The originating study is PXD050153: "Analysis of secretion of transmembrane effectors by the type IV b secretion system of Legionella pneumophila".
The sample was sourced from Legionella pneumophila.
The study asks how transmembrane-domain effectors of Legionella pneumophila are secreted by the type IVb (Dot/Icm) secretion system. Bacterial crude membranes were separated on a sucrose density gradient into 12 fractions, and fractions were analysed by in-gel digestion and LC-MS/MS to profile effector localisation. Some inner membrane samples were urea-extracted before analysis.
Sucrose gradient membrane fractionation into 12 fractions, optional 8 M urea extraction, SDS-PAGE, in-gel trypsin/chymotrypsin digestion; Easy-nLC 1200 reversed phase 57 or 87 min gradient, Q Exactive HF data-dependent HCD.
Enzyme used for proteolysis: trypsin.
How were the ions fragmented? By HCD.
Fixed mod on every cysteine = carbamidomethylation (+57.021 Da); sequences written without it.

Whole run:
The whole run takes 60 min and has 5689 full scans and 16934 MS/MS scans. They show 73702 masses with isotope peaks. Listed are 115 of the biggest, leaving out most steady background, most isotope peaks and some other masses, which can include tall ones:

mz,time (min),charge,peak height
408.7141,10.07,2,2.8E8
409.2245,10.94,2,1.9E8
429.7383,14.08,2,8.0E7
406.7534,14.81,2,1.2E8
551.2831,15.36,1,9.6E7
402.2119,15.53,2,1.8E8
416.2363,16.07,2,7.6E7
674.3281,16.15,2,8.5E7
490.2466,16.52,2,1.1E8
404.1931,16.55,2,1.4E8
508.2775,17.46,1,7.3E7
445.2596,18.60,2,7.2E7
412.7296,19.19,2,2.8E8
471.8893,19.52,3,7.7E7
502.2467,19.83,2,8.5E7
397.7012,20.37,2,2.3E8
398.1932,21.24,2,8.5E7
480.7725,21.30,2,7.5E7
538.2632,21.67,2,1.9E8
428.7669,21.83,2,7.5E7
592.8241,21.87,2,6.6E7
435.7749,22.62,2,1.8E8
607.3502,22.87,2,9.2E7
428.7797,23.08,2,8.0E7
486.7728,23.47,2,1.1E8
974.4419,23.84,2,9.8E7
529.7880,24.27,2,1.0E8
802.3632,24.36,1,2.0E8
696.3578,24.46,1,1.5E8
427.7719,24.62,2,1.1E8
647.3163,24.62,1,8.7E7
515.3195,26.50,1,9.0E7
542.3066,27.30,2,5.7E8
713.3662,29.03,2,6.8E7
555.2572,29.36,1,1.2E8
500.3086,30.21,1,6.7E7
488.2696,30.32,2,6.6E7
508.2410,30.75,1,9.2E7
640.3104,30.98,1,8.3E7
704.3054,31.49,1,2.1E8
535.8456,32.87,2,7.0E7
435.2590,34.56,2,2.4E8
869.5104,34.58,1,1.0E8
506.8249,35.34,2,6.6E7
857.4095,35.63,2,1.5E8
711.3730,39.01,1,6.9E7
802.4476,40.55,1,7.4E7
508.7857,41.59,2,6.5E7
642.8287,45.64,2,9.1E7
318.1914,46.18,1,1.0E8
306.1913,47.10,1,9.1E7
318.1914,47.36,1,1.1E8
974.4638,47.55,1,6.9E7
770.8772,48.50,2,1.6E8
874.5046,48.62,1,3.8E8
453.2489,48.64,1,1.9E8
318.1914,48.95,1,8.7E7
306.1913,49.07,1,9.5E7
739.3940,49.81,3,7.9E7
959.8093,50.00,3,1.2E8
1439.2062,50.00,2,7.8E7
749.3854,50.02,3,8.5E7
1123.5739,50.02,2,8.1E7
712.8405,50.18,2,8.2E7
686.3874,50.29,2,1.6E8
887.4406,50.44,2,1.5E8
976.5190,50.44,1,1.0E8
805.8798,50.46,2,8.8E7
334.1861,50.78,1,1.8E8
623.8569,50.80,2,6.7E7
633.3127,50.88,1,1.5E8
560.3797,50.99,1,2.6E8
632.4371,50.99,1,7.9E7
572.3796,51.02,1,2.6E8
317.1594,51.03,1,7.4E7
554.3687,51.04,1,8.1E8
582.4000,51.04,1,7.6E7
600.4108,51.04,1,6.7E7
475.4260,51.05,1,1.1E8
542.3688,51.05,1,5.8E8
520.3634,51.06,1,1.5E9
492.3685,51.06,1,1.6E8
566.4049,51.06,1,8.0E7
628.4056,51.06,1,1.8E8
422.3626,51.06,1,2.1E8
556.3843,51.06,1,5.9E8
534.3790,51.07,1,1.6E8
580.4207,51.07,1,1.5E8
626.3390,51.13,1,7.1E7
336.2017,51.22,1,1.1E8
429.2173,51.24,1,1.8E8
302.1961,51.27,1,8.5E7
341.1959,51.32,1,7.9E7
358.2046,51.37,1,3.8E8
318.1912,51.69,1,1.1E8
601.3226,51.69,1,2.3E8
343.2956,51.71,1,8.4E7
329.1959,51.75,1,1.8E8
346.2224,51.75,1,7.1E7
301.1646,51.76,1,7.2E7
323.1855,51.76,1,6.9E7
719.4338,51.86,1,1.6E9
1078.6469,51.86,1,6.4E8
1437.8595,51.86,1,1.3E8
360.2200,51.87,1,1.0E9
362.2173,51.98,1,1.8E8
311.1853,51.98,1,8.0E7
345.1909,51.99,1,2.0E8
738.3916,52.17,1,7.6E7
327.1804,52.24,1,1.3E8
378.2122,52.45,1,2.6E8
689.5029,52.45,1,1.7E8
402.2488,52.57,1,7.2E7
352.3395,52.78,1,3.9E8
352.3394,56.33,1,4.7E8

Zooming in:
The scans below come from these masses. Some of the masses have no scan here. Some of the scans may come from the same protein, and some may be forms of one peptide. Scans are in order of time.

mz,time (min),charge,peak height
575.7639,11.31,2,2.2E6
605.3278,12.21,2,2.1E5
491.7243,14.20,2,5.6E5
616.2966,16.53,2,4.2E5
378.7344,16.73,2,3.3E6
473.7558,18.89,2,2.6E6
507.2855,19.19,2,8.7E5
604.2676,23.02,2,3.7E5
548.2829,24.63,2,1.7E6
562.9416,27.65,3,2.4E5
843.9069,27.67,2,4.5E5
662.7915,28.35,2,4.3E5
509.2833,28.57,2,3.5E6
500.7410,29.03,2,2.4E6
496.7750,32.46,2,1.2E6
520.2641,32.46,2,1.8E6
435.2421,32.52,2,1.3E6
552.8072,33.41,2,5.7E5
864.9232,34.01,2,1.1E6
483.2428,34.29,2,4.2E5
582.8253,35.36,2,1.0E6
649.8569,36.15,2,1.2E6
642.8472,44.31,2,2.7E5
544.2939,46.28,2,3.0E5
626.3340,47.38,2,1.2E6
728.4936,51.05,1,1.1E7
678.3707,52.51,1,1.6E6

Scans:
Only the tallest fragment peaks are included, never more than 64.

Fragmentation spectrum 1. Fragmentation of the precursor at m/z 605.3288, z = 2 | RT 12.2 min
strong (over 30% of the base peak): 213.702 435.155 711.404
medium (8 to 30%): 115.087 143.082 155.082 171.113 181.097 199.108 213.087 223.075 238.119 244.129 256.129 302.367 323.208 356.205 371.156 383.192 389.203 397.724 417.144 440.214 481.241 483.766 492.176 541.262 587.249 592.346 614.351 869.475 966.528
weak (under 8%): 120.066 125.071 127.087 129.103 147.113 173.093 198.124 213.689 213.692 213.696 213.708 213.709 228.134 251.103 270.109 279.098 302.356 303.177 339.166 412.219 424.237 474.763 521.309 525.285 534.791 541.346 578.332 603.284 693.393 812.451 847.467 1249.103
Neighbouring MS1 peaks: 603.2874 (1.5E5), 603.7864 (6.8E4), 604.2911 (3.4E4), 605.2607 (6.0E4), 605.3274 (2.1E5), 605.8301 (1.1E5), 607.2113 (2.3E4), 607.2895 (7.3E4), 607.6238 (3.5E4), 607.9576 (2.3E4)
Proposed peptides:
- AATPGTPPKPTAT, near certain
Interpreted peaks: 115.087 (a2) | 120.066 (y1) | 125.071 (b2-H2O) | 143.082 (b2) | 173.093 (y2-H2O) | 238.119 (internal TPG-H2O) | 244.129 (b3) | 256.129 (internal TPG) | 323.208 (internal PPK) | 356.205 (y7++) | 389.203 (y4) | 397.724 (y8-H2O++) | 474.763 (y10-H2O++) | 481.241 (b6-H2O) | 483.766 (y10++) | 521.309 (internal PPKPT) | 525.285 (y11-H2O++) | 578.332 (internal PGTPPK) | 592.346 (internal PPKPTA) | 614.351 (y6) | 693.393 (y7-H2O) | 711.404 (y7) | 812.451 (y8) | 869.475 (y9) | 966.528 (y10)

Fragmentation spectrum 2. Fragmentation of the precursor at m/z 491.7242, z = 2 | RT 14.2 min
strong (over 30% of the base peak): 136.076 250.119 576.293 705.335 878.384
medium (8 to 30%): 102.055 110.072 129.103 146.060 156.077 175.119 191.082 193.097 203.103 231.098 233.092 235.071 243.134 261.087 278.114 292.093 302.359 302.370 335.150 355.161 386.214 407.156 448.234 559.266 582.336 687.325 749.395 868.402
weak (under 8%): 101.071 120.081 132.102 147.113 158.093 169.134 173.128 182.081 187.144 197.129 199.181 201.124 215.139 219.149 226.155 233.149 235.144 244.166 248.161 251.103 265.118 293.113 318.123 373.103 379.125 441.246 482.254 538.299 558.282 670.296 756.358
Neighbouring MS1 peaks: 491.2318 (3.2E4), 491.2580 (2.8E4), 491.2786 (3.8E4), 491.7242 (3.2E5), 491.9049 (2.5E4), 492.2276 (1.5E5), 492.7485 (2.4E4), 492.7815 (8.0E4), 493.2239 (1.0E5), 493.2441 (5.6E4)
Proposed peptides:
- NYEQLCR, near certain
Interpreted peaks: 101.071 (immonium Q) | 102.055 (immonium E) | 136.076 (immonium Y) | 158.093 (y1-NH3) | 175.119 (y1) | 250.119 (a2) | 261.087 (b2-NH3) | 265.118 (internal YE-CO) | 278.114 (b2) | 293.113 (internal YE) | 318.123 (y2-NH3) | 335.150 (y2) | 407.156 (b3) | 448.234 (y3) | 558.282 (y4-H2O) | 559.266 (y4-NH3) | 576.293 (y4) | 687.325 (y5-H2O) | 705.335 (y5) | 868.402 (y6)

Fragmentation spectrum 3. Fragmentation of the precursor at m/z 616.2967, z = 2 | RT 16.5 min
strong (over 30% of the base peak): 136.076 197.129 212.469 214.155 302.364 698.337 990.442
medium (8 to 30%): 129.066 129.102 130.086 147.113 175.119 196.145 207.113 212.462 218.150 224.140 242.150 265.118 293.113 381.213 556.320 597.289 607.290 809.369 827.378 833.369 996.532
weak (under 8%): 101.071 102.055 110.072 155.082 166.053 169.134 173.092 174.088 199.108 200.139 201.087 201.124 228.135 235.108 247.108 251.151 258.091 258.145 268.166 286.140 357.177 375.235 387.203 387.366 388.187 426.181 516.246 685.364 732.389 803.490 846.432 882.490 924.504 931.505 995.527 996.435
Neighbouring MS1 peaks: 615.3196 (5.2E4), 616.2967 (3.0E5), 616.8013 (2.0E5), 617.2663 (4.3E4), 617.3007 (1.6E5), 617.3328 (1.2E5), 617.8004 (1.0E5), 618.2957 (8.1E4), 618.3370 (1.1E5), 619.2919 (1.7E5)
Proposed peptides:
- QIYETSEYAK, near certain
Interpreted peaks: 101.071 (a1) | 102.055 (immonium E) | 129.102 (y1-H2O) | 130.086 (y1-NH3) | 136.076 (immonium Y) | 147.113 (y1) | 200.139 (y2-H2O) | 201.124 (y2-NH3) | 207.113 (internal YA-CO) | 214.155 (a2) | 218.150 (y2) | 224.140 (b2-H2O) | 235.108 (internal YA) | 242.150 (b2) | 265.118 (internal YE-CO) | 293.113 (internal YE) | 381.213 (y3) | 387.203 (b3-H2O) | 388.187 (b3-NH3) | 516.246 (b4-H2O) | 597.289 (y5) | 607.290 (precursor-H2O++) | 698.337 (y6) | 809.369 (y7-H2O) | 827.378 (y7) | 833.369 (b7-H2O) | 990.442 (y8) | 996.435 (b8-H2O)

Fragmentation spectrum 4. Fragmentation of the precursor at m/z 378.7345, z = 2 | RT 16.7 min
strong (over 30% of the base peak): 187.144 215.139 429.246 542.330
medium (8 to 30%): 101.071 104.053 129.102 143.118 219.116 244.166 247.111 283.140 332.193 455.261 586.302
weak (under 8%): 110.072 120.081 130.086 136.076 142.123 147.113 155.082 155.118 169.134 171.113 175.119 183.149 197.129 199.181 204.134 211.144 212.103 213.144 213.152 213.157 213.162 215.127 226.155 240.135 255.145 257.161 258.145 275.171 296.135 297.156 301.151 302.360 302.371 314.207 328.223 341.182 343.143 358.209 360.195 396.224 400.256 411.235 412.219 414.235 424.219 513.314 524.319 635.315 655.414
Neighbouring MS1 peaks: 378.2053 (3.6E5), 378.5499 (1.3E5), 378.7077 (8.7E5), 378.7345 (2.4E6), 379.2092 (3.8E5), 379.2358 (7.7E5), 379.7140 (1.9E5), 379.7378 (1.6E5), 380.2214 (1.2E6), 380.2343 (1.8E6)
Proposed peptides:
- TLIPGQK, near certain
Interpreted peaks: 101.071 (immonium Q) | 129.102 (y1-H2O) | 130.086 (y1-NH3) | 147.113 (y1) | 155.082 (internal PG) | 183.149 (internal IP-CO) | 187.144 (a2) | 197.129 (b2-H2O) | 211.144 (internal IP) | 215.127 (y4++) | 215.139 (b2) | 257.161 (y2-H2O) | 258.145 (y2-NH3) | 275.171 (y2) | 283.140 (internal PGQ) | 328.223 (b3) | 332.193 (y3) | 396.224 (internal IPGQ) | 411.235 (y4-H2O) | 412.219 (y4-NH3) | 429.246 (y4) | 542.330 (y5) | 655.414 (y6)

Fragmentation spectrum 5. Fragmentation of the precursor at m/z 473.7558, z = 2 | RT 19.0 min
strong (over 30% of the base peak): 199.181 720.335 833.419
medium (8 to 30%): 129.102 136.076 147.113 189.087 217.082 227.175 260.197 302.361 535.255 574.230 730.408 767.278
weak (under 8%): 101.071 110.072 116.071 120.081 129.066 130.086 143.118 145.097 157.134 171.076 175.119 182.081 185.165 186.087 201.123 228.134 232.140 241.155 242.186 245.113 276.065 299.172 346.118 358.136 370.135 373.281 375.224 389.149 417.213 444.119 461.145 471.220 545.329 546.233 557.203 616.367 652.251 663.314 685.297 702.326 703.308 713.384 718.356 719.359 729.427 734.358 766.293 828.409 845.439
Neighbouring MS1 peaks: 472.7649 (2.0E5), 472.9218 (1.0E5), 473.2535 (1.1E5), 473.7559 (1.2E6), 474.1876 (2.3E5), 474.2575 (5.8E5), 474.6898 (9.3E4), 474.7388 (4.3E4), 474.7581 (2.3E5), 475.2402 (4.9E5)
Proposed peptides:
- ILGQCDLK, near certain
Interpreted peaks: 101.071 (immonium Q) | 129.102 (y1-H2O) | 130.086 (y1-NH3) | 147.113 (y1) | 186.087 (internal GQ) | 199.181 (a2) | 227.175 (b2) | 242.186 (y2-H2O) | 260.197 (y2) | 276.065 (internal CD) | 299.172 (internal LGQ) | 346.118 (internal GQC) | 375.224 (y3) | 389.149 (internal CDL) | 417.213 (y7++) | 461.145 (internal GQCD) | 535.255 (y4) | 663.314 (y5) | 702.326 (y6-H2O) | 703.308 (y6-NH3) | 720.335 (y6) | 833.419 (y7)

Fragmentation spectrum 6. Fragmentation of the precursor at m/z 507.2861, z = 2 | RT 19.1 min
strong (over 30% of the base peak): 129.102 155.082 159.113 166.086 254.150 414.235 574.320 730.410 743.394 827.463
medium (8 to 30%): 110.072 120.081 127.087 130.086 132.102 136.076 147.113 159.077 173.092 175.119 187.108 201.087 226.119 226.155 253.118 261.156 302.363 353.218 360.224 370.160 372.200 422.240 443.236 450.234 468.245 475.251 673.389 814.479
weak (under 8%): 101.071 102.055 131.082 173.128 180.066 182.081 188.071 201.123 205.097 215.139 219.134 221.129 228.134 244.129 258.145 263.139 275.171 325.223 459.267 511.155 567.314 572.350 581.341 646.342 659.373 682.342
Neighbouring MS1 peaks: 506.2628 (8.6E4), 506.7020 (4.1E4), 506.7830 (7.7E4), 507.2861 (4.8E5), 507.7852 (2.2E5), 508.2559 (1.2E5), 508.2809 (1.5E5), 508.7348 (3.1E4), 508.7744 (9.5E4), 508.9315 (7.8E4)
Proposed peptides:
- SVPGVVDVNK, near certain
Interpreted peaks: 127.087 (internal PG-CO) | 129.102 (y1-H2O) | 130.086 (y1-NH3) | 147.113 (y1) | 155.082 (internal PG) | 159.113 (a2) | 187.108 (b2) | 244.129 (y2-NH3) | 254.150 (internal VPG) | 261.156 (y2) | 353.218 (internal VPGV) | 360.224 (y3) | 414.235 (y8++) | 422.240 (b5-H2O) | 468.245 (internal PGVVD) | 475.251 (y4) | 567.314 (internal PGVVDV) | 574.320 (y5) | 673.389 (y6) | 730.410 (y7) | 827.463 (y8)

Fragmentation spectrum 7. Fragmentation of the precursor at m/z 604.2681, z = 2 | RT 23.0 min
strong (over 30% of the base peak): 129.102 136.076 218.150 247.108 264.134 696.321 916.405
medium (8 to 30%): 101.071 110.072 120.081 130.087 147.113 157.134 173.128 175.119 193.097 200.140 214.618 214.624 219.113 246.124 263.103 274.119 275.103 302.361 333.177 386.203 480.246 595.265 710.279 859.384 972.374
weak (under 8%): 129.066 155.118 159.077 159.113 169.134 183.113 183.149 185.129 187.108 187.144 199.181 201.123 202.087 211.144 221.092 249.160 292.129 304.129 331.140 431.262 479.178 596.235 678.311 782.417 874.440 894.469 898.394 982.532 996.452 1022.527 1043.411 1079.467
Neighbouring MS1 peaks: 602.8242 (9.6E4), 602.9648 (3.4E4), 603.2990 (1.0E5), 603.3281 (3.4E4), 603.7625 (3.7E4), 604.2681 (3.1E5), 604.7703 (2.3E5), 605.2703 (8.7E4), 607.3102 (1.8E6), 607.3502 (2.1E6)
Proposed peptides:
- QYGYTDFDAK, near certain
Interpreted peaks: 101.071 (a1) | 120.081 (immonium F) | 129.102 (y1-H2O) | 130.087 (y1-NH3) | 136.076 (immonium Y) | 147.113 (y1) | 193.097 (internal YG-CO) | 200.140 (y2-H2O) | 201.123 (y2-NH3) | 218.150 (y2) | 221.092 (internal YG) | 263.103 (internal DF) | 264.134 (a2) | 274.119 (b2-H2O) | 275.103 (b2-NH3) | 292.129 (b2) | 331.140 (b3-H2O) | 333.177 (y3) | 479.178 (internal TDFD) | 480.246 (y4) | 596.235 (b5-NH3) | 678.311 (y6-H2O) | 696.321 (y6) | 710.279 (b6-H2O) | 859.384 (y7) | 898.394 (y8-H2O) | 916.405 (y8) | 972.374 (b8-H2O) | 1043.411 (b9-H2O) | 1079.467 (y9)

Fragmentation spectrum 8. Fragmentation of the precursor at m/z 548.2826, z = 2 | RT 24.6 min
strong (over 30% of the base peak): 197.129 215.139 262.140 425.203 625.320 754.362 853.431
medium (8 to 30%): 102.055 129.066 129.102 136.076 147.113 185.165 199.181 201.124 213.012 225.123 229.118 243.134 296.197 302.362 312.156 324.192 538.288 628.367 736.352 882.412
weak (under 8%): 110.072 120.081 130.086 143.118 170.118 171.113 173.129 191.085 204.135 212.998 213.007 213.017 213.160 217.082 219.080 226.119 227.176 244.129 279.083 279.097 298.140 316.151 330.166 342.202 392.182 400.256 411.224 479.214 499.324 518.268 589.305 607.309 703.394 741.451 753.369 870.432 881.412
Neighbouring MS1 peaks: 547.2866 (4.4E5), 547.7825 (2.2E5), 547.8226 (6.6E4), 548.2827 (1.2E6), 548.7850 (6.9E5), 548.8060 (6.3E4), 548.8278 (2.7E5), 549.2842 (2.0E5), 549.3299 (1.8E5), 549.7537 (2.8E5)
Proposed peptides:
- EIVESLYDK, near certain
Interpreted peaks: 102.055 (a1) | 129.102 (y1-H2O) | 130.086 (y1-NH3) | 136.076 (immonium Y) | 147.113 (y1) | 173.129 (internal SL-CO) | 185.165 (internal IV-CO) | 201.124 (internal SL) | 213.160 (internal IV) | 215.139 (a2) | 217.082 (internal ES) | 225.123 (b2-H2O) | 229.118 (internal VE) | 243.134 (b2) | 244.129 (y2-H2O) | 262.140 (y2) | 279.097 (internal YD) | 298.140 (internal VES-H2O) | 312.156 (internal ESL-H2O) | 316.151 (internal VES) | 324.192 (b3-H2O) | 330.166 (internal ESL) | 342.202 (b3) | 392.182 (internal LYD) | 425.203 (y3) | 479.214 (internal SLYD) | 538.288 (y4) | 607.309 (y5-H2O) | 625.320 (y5) | 736.352 (y6-H2O) | 754.362 (y6) | 853.431 (y7)

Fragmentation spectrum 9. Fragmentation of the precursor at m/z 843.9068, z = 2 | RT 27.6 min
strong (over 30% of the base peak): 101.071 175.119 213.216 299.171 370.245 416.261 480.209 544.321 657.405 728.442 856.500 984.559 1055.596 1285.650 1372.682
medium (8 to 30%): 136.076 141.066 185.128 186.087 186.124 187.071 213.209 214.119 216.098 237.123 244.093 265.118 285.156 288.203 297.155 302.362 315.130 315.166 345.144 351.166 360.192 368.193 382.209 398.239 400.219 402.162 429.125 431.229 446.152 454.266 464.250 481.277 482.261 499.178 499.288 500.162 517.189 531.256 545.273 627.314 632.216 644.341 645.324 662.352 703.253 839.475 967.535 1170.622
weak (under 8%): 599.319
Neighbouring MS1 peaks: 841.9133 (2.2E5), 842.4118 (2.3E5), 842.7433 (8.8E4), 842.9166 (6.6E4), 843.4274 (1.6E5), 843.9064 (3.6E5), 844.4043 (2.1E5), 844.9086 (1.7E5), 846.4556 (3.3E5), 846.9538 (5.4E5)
Proposed peptides:
- ADQSDDAQQALQQLR, near certain
Interpreted peaks: 101.071 (immonium Q) | 175.119 (y1) | 185.128 (internal AL) | 187.071 (b2) | 216.098 (internal QS) | 244.093 (internal DQ) | 288.203 (y2) | 315.130 (b3) | 402.162 (b4) | 416.261 (y3) | 446.152 (internal DQSD) | 499.178 (b5-H2O) | 500.162 (b5-NH3) | 517.189 (b5) | 544.321 (y4) | 632.216 (b6) | 657.405 (y5) | 703.253 (b7) | 728.442 (y6) | 839.475 (y7-NH3) | 856.500 (y7) | 967.535 (y8-NH3) | 984.559 (y8) | 1055.596 (y9) | 1170.622 (y10) | 1285.650 (y11) | 1372.682 (y12)

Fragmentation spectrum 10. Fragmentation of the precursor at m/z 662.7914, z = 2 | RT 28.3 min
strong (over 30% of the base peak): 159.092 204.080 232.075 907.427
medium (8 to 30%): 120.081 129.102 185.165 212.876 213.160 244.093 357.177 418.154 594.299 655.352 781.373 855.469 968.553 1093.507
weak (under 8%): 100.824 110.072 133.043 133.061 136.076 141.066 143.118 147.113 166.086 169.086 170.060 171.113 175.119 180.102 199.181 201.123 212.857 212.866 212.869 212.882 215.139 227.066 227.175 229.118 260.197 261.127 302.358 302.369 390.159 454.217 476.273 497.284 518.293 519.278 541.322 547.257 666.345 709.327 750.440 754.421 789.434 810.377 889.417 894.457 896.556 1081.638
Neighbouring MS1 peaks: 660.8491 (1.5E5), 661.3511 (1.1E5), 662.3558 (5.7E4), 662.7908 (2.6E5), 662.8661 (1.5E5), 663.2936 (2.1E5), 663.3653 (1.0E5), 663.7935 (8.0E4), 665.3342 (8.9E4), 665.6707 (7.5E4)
Proposed peptides:
- CAWPTDQFGSR, near certain
Interpreted peaks: 120.081 (immonium F) | 133.043 (a1) | 159.092 (immonium W) | 175.119 (y1) | 204.080 (a2) | 232.075 (b2) | 244.093 (internal DQ) | 390.159 (a3) | 418.154 (b3) | 454.217 (y8++) | 547.257 (y9++) | 594.299 (y5) | 709.327 (y6) | 810.377 (y7) | 889.417 (y8-H2O) | 907.427 (y8) | 1093.507 (y9)

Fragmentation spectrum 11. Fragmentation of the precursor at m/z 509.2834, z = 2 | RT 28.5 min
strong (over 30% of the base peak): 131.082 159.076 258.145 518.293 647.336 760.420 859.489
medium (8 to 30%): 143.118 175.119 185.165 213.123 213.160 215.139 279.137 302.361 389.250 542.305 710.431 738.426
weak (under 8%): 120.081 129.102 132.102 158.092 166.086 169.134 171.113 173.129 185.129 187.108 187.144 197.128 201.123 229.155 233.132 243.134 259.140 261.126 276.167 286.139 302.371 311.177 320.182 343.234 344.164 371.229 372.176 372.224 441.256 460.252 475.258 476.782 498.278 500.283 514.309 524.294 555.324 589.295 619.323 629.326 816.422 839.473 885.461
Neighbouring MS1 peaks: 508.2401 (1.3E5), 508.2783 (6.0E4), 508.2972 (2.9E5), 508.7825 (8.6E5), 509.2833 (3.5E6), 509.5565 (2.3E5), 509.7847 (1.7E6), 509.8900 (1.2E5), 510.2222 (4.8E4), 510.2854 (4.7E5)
Proposed peptides:
- SAVLEELTR, near certain
Interpreted peaks: 131.082 (a2) | 143.118 (internal AV-CO) | 158.092 (y1-NH3) | 159.076 (b2) | 171.113 (internal AV) | 175.119 (y1) | 185.165 (internal VL-CO) | 187.144 (internal LT-CO) | 197.128 (internal LT-H2O) | 213.160 (internal VL) | 215.139 (internal LT) | 243.134 (internal LE) | 258.145 (b3) | 259.140 (y2-NH3) | 276.167 (y2) | 343.234 (a4) | 371.229 (b4) | 372.176 (internal LEE) | 372.224 (y3-NH3) | 389.250 (y3) | 500.283 (y4-H2O) | 518.293 (y4) | 647.336 (y5) | 760.420 (y6) | 859.489 (y7)

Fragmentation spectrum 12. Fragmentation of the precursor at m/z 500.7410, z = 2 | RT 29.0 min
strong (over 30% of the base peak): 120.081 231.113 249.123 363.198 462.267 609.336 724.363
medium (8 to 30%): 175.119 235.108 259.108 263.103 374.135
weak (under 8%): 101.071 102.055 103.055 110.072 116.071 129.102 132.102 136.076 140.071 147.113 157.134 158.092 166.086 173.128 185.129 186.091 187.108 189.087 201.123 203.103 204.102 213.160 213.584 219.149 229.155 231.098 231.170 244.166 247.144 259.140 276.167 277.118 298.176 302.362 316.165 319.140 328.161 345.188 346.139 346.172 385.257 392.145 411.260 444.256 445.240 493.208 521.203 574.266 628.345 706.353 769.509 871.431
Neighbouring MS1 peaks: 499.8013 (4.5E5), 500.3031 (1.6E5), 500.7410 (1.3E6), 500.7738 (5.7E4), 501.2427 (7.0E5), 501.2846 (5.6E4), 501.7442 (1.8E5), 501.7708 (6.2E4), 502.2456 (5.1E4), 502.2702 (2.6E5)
Proposed peptides:
- EFDFVSTR, near certain
Interpreted peaks: 102.055 (a1) | 120.081 (immonium F) | 158.092 (y1-NH3) | 175.119 (y1) | 187.108 (internal VS) | 189.087 (internal ST) | 219.149 (internal FV-CO) | 235.108 (internal FD-CO) | 247.144 (internal FV) | 249.123 (a2) | 259.108 (b2-H2O) | 259.140 (y2-NH3) | 263.103 (internal FD) | 276.167 (y2) | 277.118 (b2) | 345.188 (y3-H2O) | 346.172 (y3-NH3) | 363.198 (y3) | 374.135 (b3-H2O) | 392.145 (b3) | 444.256 (y4-H2O) | 445.240 (y4-NH3) | 462.267 (y4) | 521.203 (b4-H2O) | 609.336 (y5) | 706.353 (y6-H2O) | 724.363 (y6) | 871.431 (y7)

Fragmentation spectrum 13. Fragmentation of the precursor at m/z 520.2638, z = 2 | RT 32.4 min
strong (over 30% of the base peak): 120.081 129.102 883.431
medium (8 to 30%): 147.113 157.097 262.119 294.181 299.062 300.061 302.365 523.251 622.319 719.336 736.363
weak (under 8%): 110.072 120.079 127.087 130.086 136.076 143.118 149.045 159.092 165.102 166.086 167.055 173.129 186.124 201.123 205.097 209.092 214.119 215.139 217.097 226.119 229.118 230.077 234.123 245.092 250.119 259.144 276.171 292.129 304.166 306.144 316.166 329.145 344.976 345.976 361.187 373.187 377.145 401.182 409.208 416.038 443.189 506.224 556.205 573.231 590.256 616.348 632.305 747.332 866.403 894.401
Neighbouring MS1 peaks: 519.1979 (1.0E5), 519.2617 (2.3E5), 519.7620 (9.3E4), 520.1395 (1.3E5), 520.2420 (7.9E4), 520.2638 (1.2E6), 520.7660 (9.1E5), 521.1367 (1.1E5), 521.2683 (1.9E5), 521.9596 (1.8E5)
Proposed peptides:
- GVFNVNDFK, near certain
Interpreted peaks: 120.081 (immonium F) | 129.102 (a2) | 130.086 (y1-NH3) | 147.113 (y1) | 157.097 (b2) | 186.124 (internal NV-CO) | 214.119 (internal NV) | 230.077 (internal ND) | 234.123 (internal FN-CO) | 262.119 (internal FN) | 276.171 (a3) | 294.181 (y2) | 304.166 (b3) | 329.145 (internal VND) | 361.187 (internal VFN) | 377.145 (internal NDF) | 401.182 (b4-NH3) | 409.208 (y3) | 443.189 (internal NVND) | 506.224 (y4-NH3) | 523.251 (y4) | 622.319 (y5) | 719.336 (y6-NH3) | 736.363 (y6) | 866.403 (y7-NH3) | 883.431 (y7)

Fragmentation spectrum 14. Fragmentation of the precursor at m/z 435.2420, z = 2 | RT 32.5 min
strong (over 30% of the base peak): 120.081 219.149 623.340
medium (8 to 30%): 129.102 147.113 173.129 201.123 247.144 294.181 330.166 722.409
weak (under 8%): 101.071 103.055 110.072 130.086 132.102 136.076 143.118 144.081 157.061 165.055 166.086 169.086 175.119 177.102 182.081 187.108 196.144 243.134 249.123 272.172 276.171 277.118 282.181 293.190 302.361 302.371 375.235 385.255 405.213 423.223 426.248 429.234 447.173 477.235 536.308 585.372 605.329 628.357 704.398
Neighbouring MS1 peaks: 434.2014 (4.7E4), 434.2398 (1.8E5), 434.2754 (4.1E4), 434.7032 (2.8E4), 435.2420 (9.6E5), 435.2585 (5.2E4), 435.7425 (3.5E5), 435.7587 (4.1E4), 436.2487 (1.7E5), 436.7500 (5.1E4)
Proposed peptides:
- FVSLEFK, near certain
Interpreted peaks: 120.081 (immonium F) | 129.102 (y1-H2O) | 130.086 (y1-NH3) | 147.113 (y1) | 173.129 (internal SL-CO) | 187.108 (internal VS) | 201.123 (internal SL) | 219.149 (a2) | 243.134 (internal LE) | 247.144 (b2) | 249.123 (internal EF-CO) | 276.171 (y2-H2O) | 277.118 (internal EF) | 294.181 (y2) | 330.166 (internal SLE) | 405.213 (y3-H2O) | 423.223 (y3) | 429.234 (internal VSLE) | 477.235 (internal SLEF) | 536.308 (y4) | 605.329 (y5-H2O) | 623.340 (y5) | 704.398 (y6-H2O) | 722.409 (y6)

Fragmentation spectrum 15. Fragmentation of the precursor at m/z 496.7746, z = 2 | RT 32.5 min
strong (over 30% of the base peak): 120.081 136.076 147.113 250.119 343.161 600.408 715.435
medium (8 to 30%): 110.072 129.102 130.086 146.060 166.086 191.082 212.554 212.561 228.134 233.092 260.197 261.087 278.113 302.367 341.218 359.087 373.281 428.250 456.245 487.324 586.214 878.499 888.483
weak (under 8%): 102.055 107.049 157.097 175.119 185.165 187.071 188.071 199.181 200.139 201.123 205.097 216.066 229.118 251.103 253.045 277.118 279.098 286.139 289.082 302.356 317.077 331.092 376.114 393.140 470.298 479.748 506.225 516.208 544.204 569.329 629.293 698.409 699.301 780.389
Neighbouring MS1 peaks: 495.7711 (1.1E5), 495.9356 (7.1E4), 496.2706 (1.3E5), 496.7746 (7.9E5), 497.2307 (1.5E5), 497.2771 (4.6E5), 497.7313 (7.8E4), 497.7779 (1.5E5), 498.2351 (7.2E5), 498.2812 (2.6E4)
Proposed peptides:
- NYDLNILK, near certain
Interpreted peaks: 129.102 (y1-H2O) | 130.086 (y1-NH3) | 136.076 (immonium Y) | 147.113 (y1) | 200.139 (internal LN-CO) | 201.123 (internal DL-CO) | 228.134 (internal LN) | 229.118 (internal DL) | 250.119 (a2) | 251.103 (internal YD-CO) | 260.197 (y2) | 261.087 (b2-NH3) | 278.113 (b2) | 279.098 (internal YD) | 341.218 (internal LNI) | 343.161 (internal DLN) | 373.281 (y3) | 376.114 (b3-NH3) | 393.140 (b3) | 456.245 (internal DLNI) | 470.298 (y4-NH3) | 487.324 (y4) | 506.225 (b4) | 600.408 (y5) | 698.409 (y6-NH3) | 715.435 (y6) | 878.499 (y7)

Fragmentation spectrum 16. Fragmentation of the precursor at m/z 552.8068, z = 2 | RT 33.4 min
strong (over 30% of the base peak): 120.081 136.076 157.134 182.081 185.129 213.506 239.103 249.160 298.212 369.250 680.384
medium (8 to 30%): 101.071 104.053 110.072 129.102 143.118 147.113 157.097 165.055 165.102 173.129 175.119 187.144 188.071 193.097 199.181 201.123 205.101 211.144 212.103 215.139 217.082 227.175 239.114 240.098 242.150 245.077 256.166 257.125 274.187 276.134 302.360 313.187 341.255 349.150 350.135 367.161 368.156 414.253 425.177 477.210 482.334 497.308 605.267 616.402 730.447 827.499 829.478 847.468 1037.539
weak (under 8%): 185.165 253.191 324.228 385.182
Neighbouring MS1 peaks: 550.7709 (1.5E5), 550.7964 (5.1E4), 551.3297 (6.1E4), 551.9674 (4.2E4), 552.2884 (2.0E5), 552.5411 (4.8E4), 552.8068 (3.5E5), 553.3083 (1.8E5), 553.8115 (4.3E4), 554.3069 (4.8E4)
Proposed peptides:
- IALAIQQQGY, near certain
Interpreted peaks: 101.071 (immonium Q) | 136.076 (immonium Y) | 157.134 (a2) | 182.081 (y1) | 185.129 (b2) | 239.103 (y2) | 256.166 (internal ALA) | 298.212 (b3) | 313.187 (internal AIQ) | 341.255 (a4) | 349.150 (y3-H2O) | 350.135 (y3-NH3) | 367.161 (y3) | 369.250 (b4) | 385.182 (internal QQQ) | 477.210 (y4-H2O) | 482.334 (b5)

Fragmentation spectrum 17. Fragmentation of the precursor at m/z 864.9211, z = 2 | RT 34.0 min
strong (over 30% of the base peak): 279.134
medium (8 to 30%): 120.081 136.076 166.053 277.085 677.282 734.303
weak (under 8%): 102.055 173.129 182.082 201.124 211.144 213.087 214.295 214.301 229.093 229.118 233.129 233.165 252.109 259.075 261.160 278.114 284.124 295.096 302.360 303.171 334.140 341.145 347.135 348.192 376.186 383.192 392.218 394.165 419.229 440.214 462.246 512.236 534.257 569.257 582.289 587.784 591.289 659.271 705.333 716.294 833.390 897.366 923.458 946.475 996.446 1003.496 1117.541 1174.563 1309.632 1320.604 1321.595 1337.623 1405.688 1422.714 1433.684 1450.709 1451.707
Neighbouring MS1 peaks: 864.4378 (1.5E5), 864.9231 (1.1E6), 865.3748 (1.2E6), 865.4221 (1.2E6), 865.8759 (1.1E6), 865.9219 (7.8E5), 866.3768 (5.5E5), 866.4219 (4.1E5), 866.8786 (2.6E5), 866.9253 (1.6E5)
Proposed peptides:
- NHPIENQLGNGYIPY, near certain
Interpreted peaks: 102.055 (immonium E) | 136.076 (immonium Y) | 182.082 (y1) | 211.144 (internal PI) | 229.093 (internal GNG) | 252.109 (b2) | 279.134 (y2) | 392.218 (y3) | 462.246 (b4) | 582.289 (internal PIENQ) | 587.784 (b11++) | 591.289 (b5) | 705.333 (b6) | 833.390 (b7) | 946.475 (b8) | 1003.496 (b9) | 1117.541 (b10) | 1174.563 (b11) | 1309.632 (a12) | 1320.604 (b12-NH3) | 1337.623 (b12) | 1422.714 (a13) | 1433.684 (b13-NH3) | 1450.709 (b13) | 1451.707 (b13 isotope)

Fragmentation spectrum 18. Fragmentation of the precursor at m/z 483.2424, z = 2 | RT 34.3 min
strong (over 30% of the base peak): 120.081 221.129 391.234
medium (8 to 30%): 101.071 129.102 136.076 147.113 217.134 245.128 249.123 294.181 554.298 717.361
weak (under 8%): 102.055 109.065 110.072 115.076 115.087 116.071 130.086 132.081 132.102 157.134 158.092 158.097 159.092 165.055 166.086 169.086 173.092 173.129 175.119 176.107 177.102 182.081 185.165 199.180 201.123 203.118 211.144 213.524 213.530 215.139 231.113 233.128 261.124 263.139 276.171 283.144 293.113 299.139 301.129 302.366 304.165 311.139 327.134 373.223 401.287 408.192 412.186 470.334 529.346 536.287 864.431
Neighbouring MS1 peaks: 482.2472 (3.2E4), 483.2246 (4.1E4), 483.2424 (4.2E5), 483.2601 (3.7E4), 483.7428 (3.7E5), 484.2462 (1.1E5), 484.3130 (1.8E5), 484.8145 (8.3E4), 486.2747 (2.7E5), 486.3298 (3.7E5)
Proposed peptides:
- TFYYPFK, near certain
Interpreted peaks: 120.081 (immonium F) | 129.102 (y1-H2O) | 130.086 (y1-NH3) | 136.076 (immonium Y) | 147.113 (y1) | 217.134 (internal PF-CO) | 221.129 (a2) | 231.113 (b2-H2O) | 233.128 (internal YP-CO) | 245.128 (internal PF) | 249.123 (b2) | 261.124 (internal YP) | 276.171 (y2-H2O) | 283.144 (internal FY-CO) | 294.181 (y2) | 299.139 (internal YY-CO) | 311.139 (internal FY) | 327.134 (internal YY) | 373.223 (y3-H2O) | 391.234 (y3) | 408.192 (internal YPF) | 412.186 (b3) | 536.287 (y4-H2O) | 554.298 (y4) | 717.361 (y5) | 864.431 (y6)

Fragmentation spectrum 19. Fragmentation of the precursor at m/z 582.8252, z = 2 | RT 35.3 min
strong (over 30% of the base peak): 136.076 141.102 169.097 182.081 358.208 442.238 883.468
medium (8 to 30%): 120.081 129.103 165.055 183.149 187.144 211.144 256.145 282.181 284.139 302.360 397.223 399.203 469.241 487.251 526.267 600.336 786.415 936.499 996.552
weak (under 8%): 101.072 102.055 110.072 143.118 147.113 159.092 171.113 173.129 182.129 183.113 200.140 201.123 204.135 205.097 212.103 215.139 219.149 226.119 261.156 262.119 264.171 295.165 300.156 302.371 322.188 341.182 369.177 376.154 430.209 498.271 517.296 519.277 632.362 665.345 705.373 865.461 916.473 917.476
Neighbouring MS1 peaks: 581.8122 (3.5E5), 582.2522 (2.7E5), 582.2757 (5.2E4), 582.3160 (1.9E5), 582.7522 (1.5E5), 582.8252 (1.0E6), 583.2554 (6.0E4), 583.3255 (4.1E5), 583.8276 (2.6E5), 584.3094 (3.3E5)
Proposed peptides:
- APLPWIEPNK, near certain
Interpreted peaks: 102.055 (immonium E) | 129.103 (y1-H2O) | 141.102 (a2) | 147.113 (y1) | 159.092 (immonium W) | 169.097 (b2) | 183.149 (internal PL-CO) | 211.144 (internal PL) | 212.103 (internal PN) | 256.145 (internal PW-CO) | 261.156 (y2) | 264.171 (b3-H2O) | 282.181 (b3) | 284.139 (internal PW) | 341.182 (y3-NH3) | 358.208 (y3) | 397.223 (internal LPW) | 442.238 (y7++) | 469.241 (y4-H2O) | 487.251 (y4) | 526.267 (internal PWIE) | 600.336 (y5) | 786.415 (y6) | 865.461 (y7-H2O) | 883.468 (y7) | 996.552 (y8)

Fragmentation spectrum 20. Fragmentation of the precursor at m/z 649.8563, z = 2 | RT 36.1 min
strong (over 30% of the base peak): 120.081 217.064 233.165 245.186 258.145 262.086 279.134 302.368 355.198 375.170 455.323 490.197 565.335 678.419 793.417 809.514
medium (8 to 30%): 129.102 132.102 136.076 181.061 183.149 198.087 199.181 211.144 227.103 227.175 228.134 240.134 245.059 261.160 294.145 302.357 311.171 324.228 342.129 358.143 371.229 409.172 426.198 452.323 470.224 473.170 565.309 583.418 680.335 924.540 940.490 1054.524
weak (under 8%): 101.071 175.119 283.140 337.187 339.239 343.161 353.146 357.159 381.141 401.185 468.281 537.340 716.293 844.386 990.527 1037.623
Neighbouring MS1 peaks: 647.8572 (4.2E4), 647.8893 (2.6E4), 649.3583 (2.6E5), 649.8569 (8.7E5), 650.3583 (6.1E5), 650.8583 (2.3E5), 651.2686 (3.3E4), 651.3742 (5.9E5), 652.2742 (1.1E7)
Proposed peptides:
- M[Oxidation]NLDPEKPILL, near certain
Interpreted peaks: 132.102 (y1) | 198.087 (b2-CH4SO) | 227.175 (y2-H2O) | 245.059 (b2-NH3) | 245.186 (y2) | 262.086 (b2) | 311.171 (b3-CH4SO) | 324.228 (internal PIL) | 337.187 (internal PEK-H2O) | 339.239 (internal KPI) | 342.129 (internal DPE) | 343.161 (internal NLD) | 355.198 (internal PEK) | 357.159 (b3-H2O) | 358.143 (b3-NH3) | 375.170 (b3) | 426.198 (b4-CH4SO) | 452.323 (internal KPIL) | 455.323 (y4) | 468.281 (internal EKPI) | 470.224 (internal DPEK) | 473.170 (b4-NH3) | 490.197 (b4) | 565.335 (internal PEKPI) | 583.418 (y5) | 678.419 (internal PEKPIL) | 716.293 (b6) | 809.514 (y7) | 844.386 (b7) | 924.540 (y8) | 990.527 (b9-CH4SO) | 1037.623 (y9) | 1054.524 (b9)

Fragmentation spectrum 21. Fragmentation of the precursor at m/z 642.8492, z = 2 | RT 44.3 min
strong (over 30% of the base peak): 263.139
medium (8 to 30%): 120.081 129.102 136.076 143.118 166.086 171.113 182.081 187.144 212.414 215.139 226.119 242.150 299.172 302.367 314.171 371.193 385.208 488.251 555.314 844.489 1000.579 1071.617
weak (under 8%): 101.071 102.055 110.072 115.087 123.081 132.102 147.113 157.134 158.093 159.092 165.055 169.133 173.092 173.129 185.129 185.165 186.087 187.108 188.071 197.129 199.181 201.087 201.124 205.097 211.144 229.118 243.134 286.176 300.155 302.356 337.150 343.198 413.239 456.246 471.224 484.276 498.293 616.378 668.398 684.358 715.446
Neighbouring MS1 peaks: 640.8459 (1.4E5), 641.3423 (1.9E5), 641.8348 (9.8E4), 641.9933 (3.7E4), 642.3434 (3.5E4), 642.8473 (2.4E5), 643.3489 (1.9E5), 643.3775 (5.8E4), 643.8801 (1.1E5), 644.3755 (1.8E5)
Proposed peptides:
- AVAEIALEPQPF, near certain
Interpreted peaks: 101.071 (immonium Q) | 102.055 (immonium E) | 120.081 (immonium F) | 143.118 (a2) | 166.086 (y1) | 171.113 (b2) | 242.150 (b3) | 263.139 (y2) | 300.155 (internal VAE) | 314.171 (internal AEI) | 343.198 (a4) | 371.193 (b4) | 385.208 (internal AEIA) | 413.239 (internal VAEI) | 471.224 (y4-NH3) | 484.276 (b5) | 488.251 (y4) | 555.314 (b6) | 668.398 (b7)

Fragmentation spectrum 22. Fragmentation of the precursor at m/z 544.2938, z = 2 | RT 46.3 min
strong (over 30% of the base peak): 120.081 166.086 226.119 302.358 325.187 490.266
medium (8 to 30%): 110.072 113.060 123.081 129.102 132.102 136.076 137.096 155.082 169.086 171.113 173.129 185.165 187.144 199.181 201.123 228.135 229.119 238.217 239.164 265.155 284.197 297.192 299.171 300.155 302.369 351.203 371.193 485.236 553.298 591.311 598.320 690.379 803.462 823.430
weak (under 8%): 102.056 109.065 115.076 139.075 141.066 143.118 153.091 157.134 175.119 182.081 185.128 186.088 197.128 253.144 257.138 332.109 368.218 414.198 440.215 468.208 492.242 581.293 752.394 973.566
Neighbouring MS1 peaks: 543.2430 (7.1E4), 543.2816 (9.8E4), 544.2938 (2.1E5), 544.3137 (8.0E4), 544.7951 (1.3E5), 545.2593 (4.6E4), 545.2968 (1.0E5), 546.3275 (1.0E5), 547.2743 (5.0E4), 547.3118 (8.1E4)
Proposed peptides:
- ADLANIPGAVF, near certain
Interpreted peaks: 120.081 (immonium F) | 166.086 (y1) | 226.119 (internal PGA) | 228.135 (internal GAV) | 265.155 (y2) | 299.171 (internal LAN) | 300.155 (b3) | 325.187 (internal NIP) | 371.193 (b4) | 414.198 (internal DLAN) | 468.208 (b5-NH3) | 485.236 (b5) | 490.266 (y5) | 581.293 (b6-NH3) | 598.320 (b6) | 752.394 (b8) | 823.430 (b9)

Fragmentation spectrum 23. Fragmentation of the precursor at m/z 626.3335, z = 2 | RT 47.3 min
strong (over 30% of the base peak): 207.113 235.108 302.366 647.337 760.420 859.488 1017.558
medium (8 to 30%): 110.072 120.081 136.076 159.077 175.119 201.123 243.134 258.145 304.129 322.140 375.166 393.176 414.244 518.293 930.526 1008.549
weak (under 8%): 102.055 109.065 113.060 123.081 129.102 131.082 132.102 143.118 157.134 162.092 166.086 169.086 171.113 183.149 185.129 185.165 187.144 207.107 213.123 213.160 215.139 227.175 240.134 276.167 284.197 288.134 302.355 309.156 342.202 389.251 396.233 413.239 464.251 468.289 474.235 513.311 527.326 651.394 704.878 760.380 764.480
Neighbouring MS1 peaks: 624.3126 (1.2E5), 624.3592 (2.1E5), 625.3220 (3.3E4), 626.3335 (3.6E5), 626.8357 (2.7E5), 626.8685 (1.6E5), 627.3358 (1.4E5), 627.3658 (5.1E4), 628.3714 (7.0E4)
Against scan 11, the neutral mass is about 234.10 Da heavier. Shared peaks include that scan's y1, y2, y3, y4, y5, y6 and y7. Shifted by that mass: that scan's b2 to 393.176 (b4 here).
Proposed peptides:
- SFSAVLEELTR, near certain
Interpreted peaks: 102.055 (immonium E) | 120.081 (immonium F) | 131.082 (internal SA-CO) | 143.118 (internal AV-CO) | 159.077 (internal SA) | 171.113 (internal AV) | 175.119 (y1) | 185.165 (internal VL-CO) | 187.144 (internal LT-CO) | 207.113 (a2) | 213.160 (internal VL) | 215.139 (internal LT) | 235.108 (b2) | 240.134 (internal SAV-H2O) | 243.134 (internal LE) | 258.145 (internal SAV) | 276.167 (y2) | 284.197 (internal AVL) | 304.129 (b3-H2O) | 322.140 (b3) | 342.202 (internal VLE) | 375.166 (b4-H2O) | 389.251 (y3) | 393.176 (b4) | 413.239 (internal AVLE) | 474.235 (b5-H2O) | 518.293 (y4) | 647.337 (y5) | 760.420 (y6) | 859.488 (y7) | 930.526 (y8) | 1017.558 (y9)

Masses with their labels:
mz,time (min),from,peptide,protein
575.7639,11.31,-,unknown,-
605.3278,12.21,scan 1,AATPGTPPKPTAT,Type IV secretion protein IcmK (A0AAN5T1D4)
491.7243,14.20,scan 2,NYEQLCR,Uncharacterized protein (Q5ZXG0)
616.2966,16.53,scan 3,QIYETSEYAK,Type IV secretion protein IcmK (A0AAN5T1D4)
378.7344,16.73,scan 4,TLIPGQK,Type IV secretion protein IcmK (A0AAN5T1D4)
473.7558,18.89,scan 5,ILGQCDLK,Uncharacterized protein (Q5ZXG0)
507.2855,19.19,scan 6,SVPGVVDVNK,Chemiosmotic efflux system protein A-like protein (Q5ZWQ6)
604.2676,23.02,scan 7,QYGYTDFDAK,Uncharacterized protein (Q5ZXG0)
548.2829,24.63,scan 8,EIVESLYDK,Uncharacterized protein (Q5ZXG0)
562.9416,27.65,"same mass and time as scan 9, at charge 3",ADQSDDAQQALQQLR,Type IV secretion protein IcmK (A0AAN5T1D4)
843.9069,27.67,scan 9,ADQSDDAQQALQQLR,Type IV secretion protein IcmK (A0AAN5T1D4)
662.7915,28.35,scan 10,CAWPTDQFGSR,Uncharacterized protein (Q5ZXG0)
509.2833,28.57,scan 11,SAVLEELTR,Uncharacterized protein (Q5ZXG0)
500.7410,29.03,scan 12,EFDFVSTR,Uncharacterized protein (Q5ZXG0)
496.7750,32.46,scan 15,NYDLNILK,Uncharacterized protein (Q5ZXG0)
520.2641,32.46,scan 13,GVFNVNDFK,Uncharacterized protein (Q5ZXG0)
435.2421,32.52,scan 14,FVSLEFK,Uncharacterized protein (Q5ZXG0)
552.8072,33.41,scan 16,IALAIQQQGY,Uncharacterized protein (Q5ZXG0)
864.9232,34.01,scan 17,NHPIENQLGNGYIPY,Uncharacterized protein (Q5ZXG0)
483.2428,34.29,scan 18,TFYYPFK,Uncharacterized protein (Q5ZXG0)
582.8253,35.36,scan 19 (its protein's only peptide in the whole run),APLPWIEPNK,Cytochrome b (A0AAQ2I444) (rests on one peptide)
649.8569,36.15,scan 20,M[Oxidation]NLDPEKPILL,Uncharacterized protein (Q5ZXG0)
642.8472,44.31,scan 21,AVAEIALEPQPF,Chemiosmotic efflux system protein A-like protein (Q5ZWQ6)
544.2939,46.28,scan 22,ADLANIPGAVF,Chemiosmotic efflux system protein A-like protein (Q5ZWQ6)
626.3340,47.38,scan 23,SFSAVLEELTR,Uncharacterized protein (Q5ZXG0)
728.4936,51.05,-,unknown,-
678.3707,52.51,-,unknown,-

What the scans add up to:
- Scans 1, 3, 4 and 9: 4 peptides of Type IV secretion protein IcmK (JBJ86_08695, A0AAN5T1D4). These scans cover residues 28-42, 132-154 and 240-246 of its 361 residues.
- Scans 2, 5, 7, 8, 10, 11, 12, 13, 14, 15, 16, 17, 18, 20 and 23: 15 peptides of Uncharacterized protein (lpg0771, Q5ZXG0). These scans cover residues 24-33, 60-66, 79-101, 236-244, 356-391, 424-431, 474-503 and 553-560 of its 564 residues.
- Scans 6, 21 and 22: 3 peptides of Chemiosmotic efflux system protein A-like protein (lpg1029, Q5ZWQ6). These scans cover residues 670-680, 726-735 and 825-836 of its 1071 residues.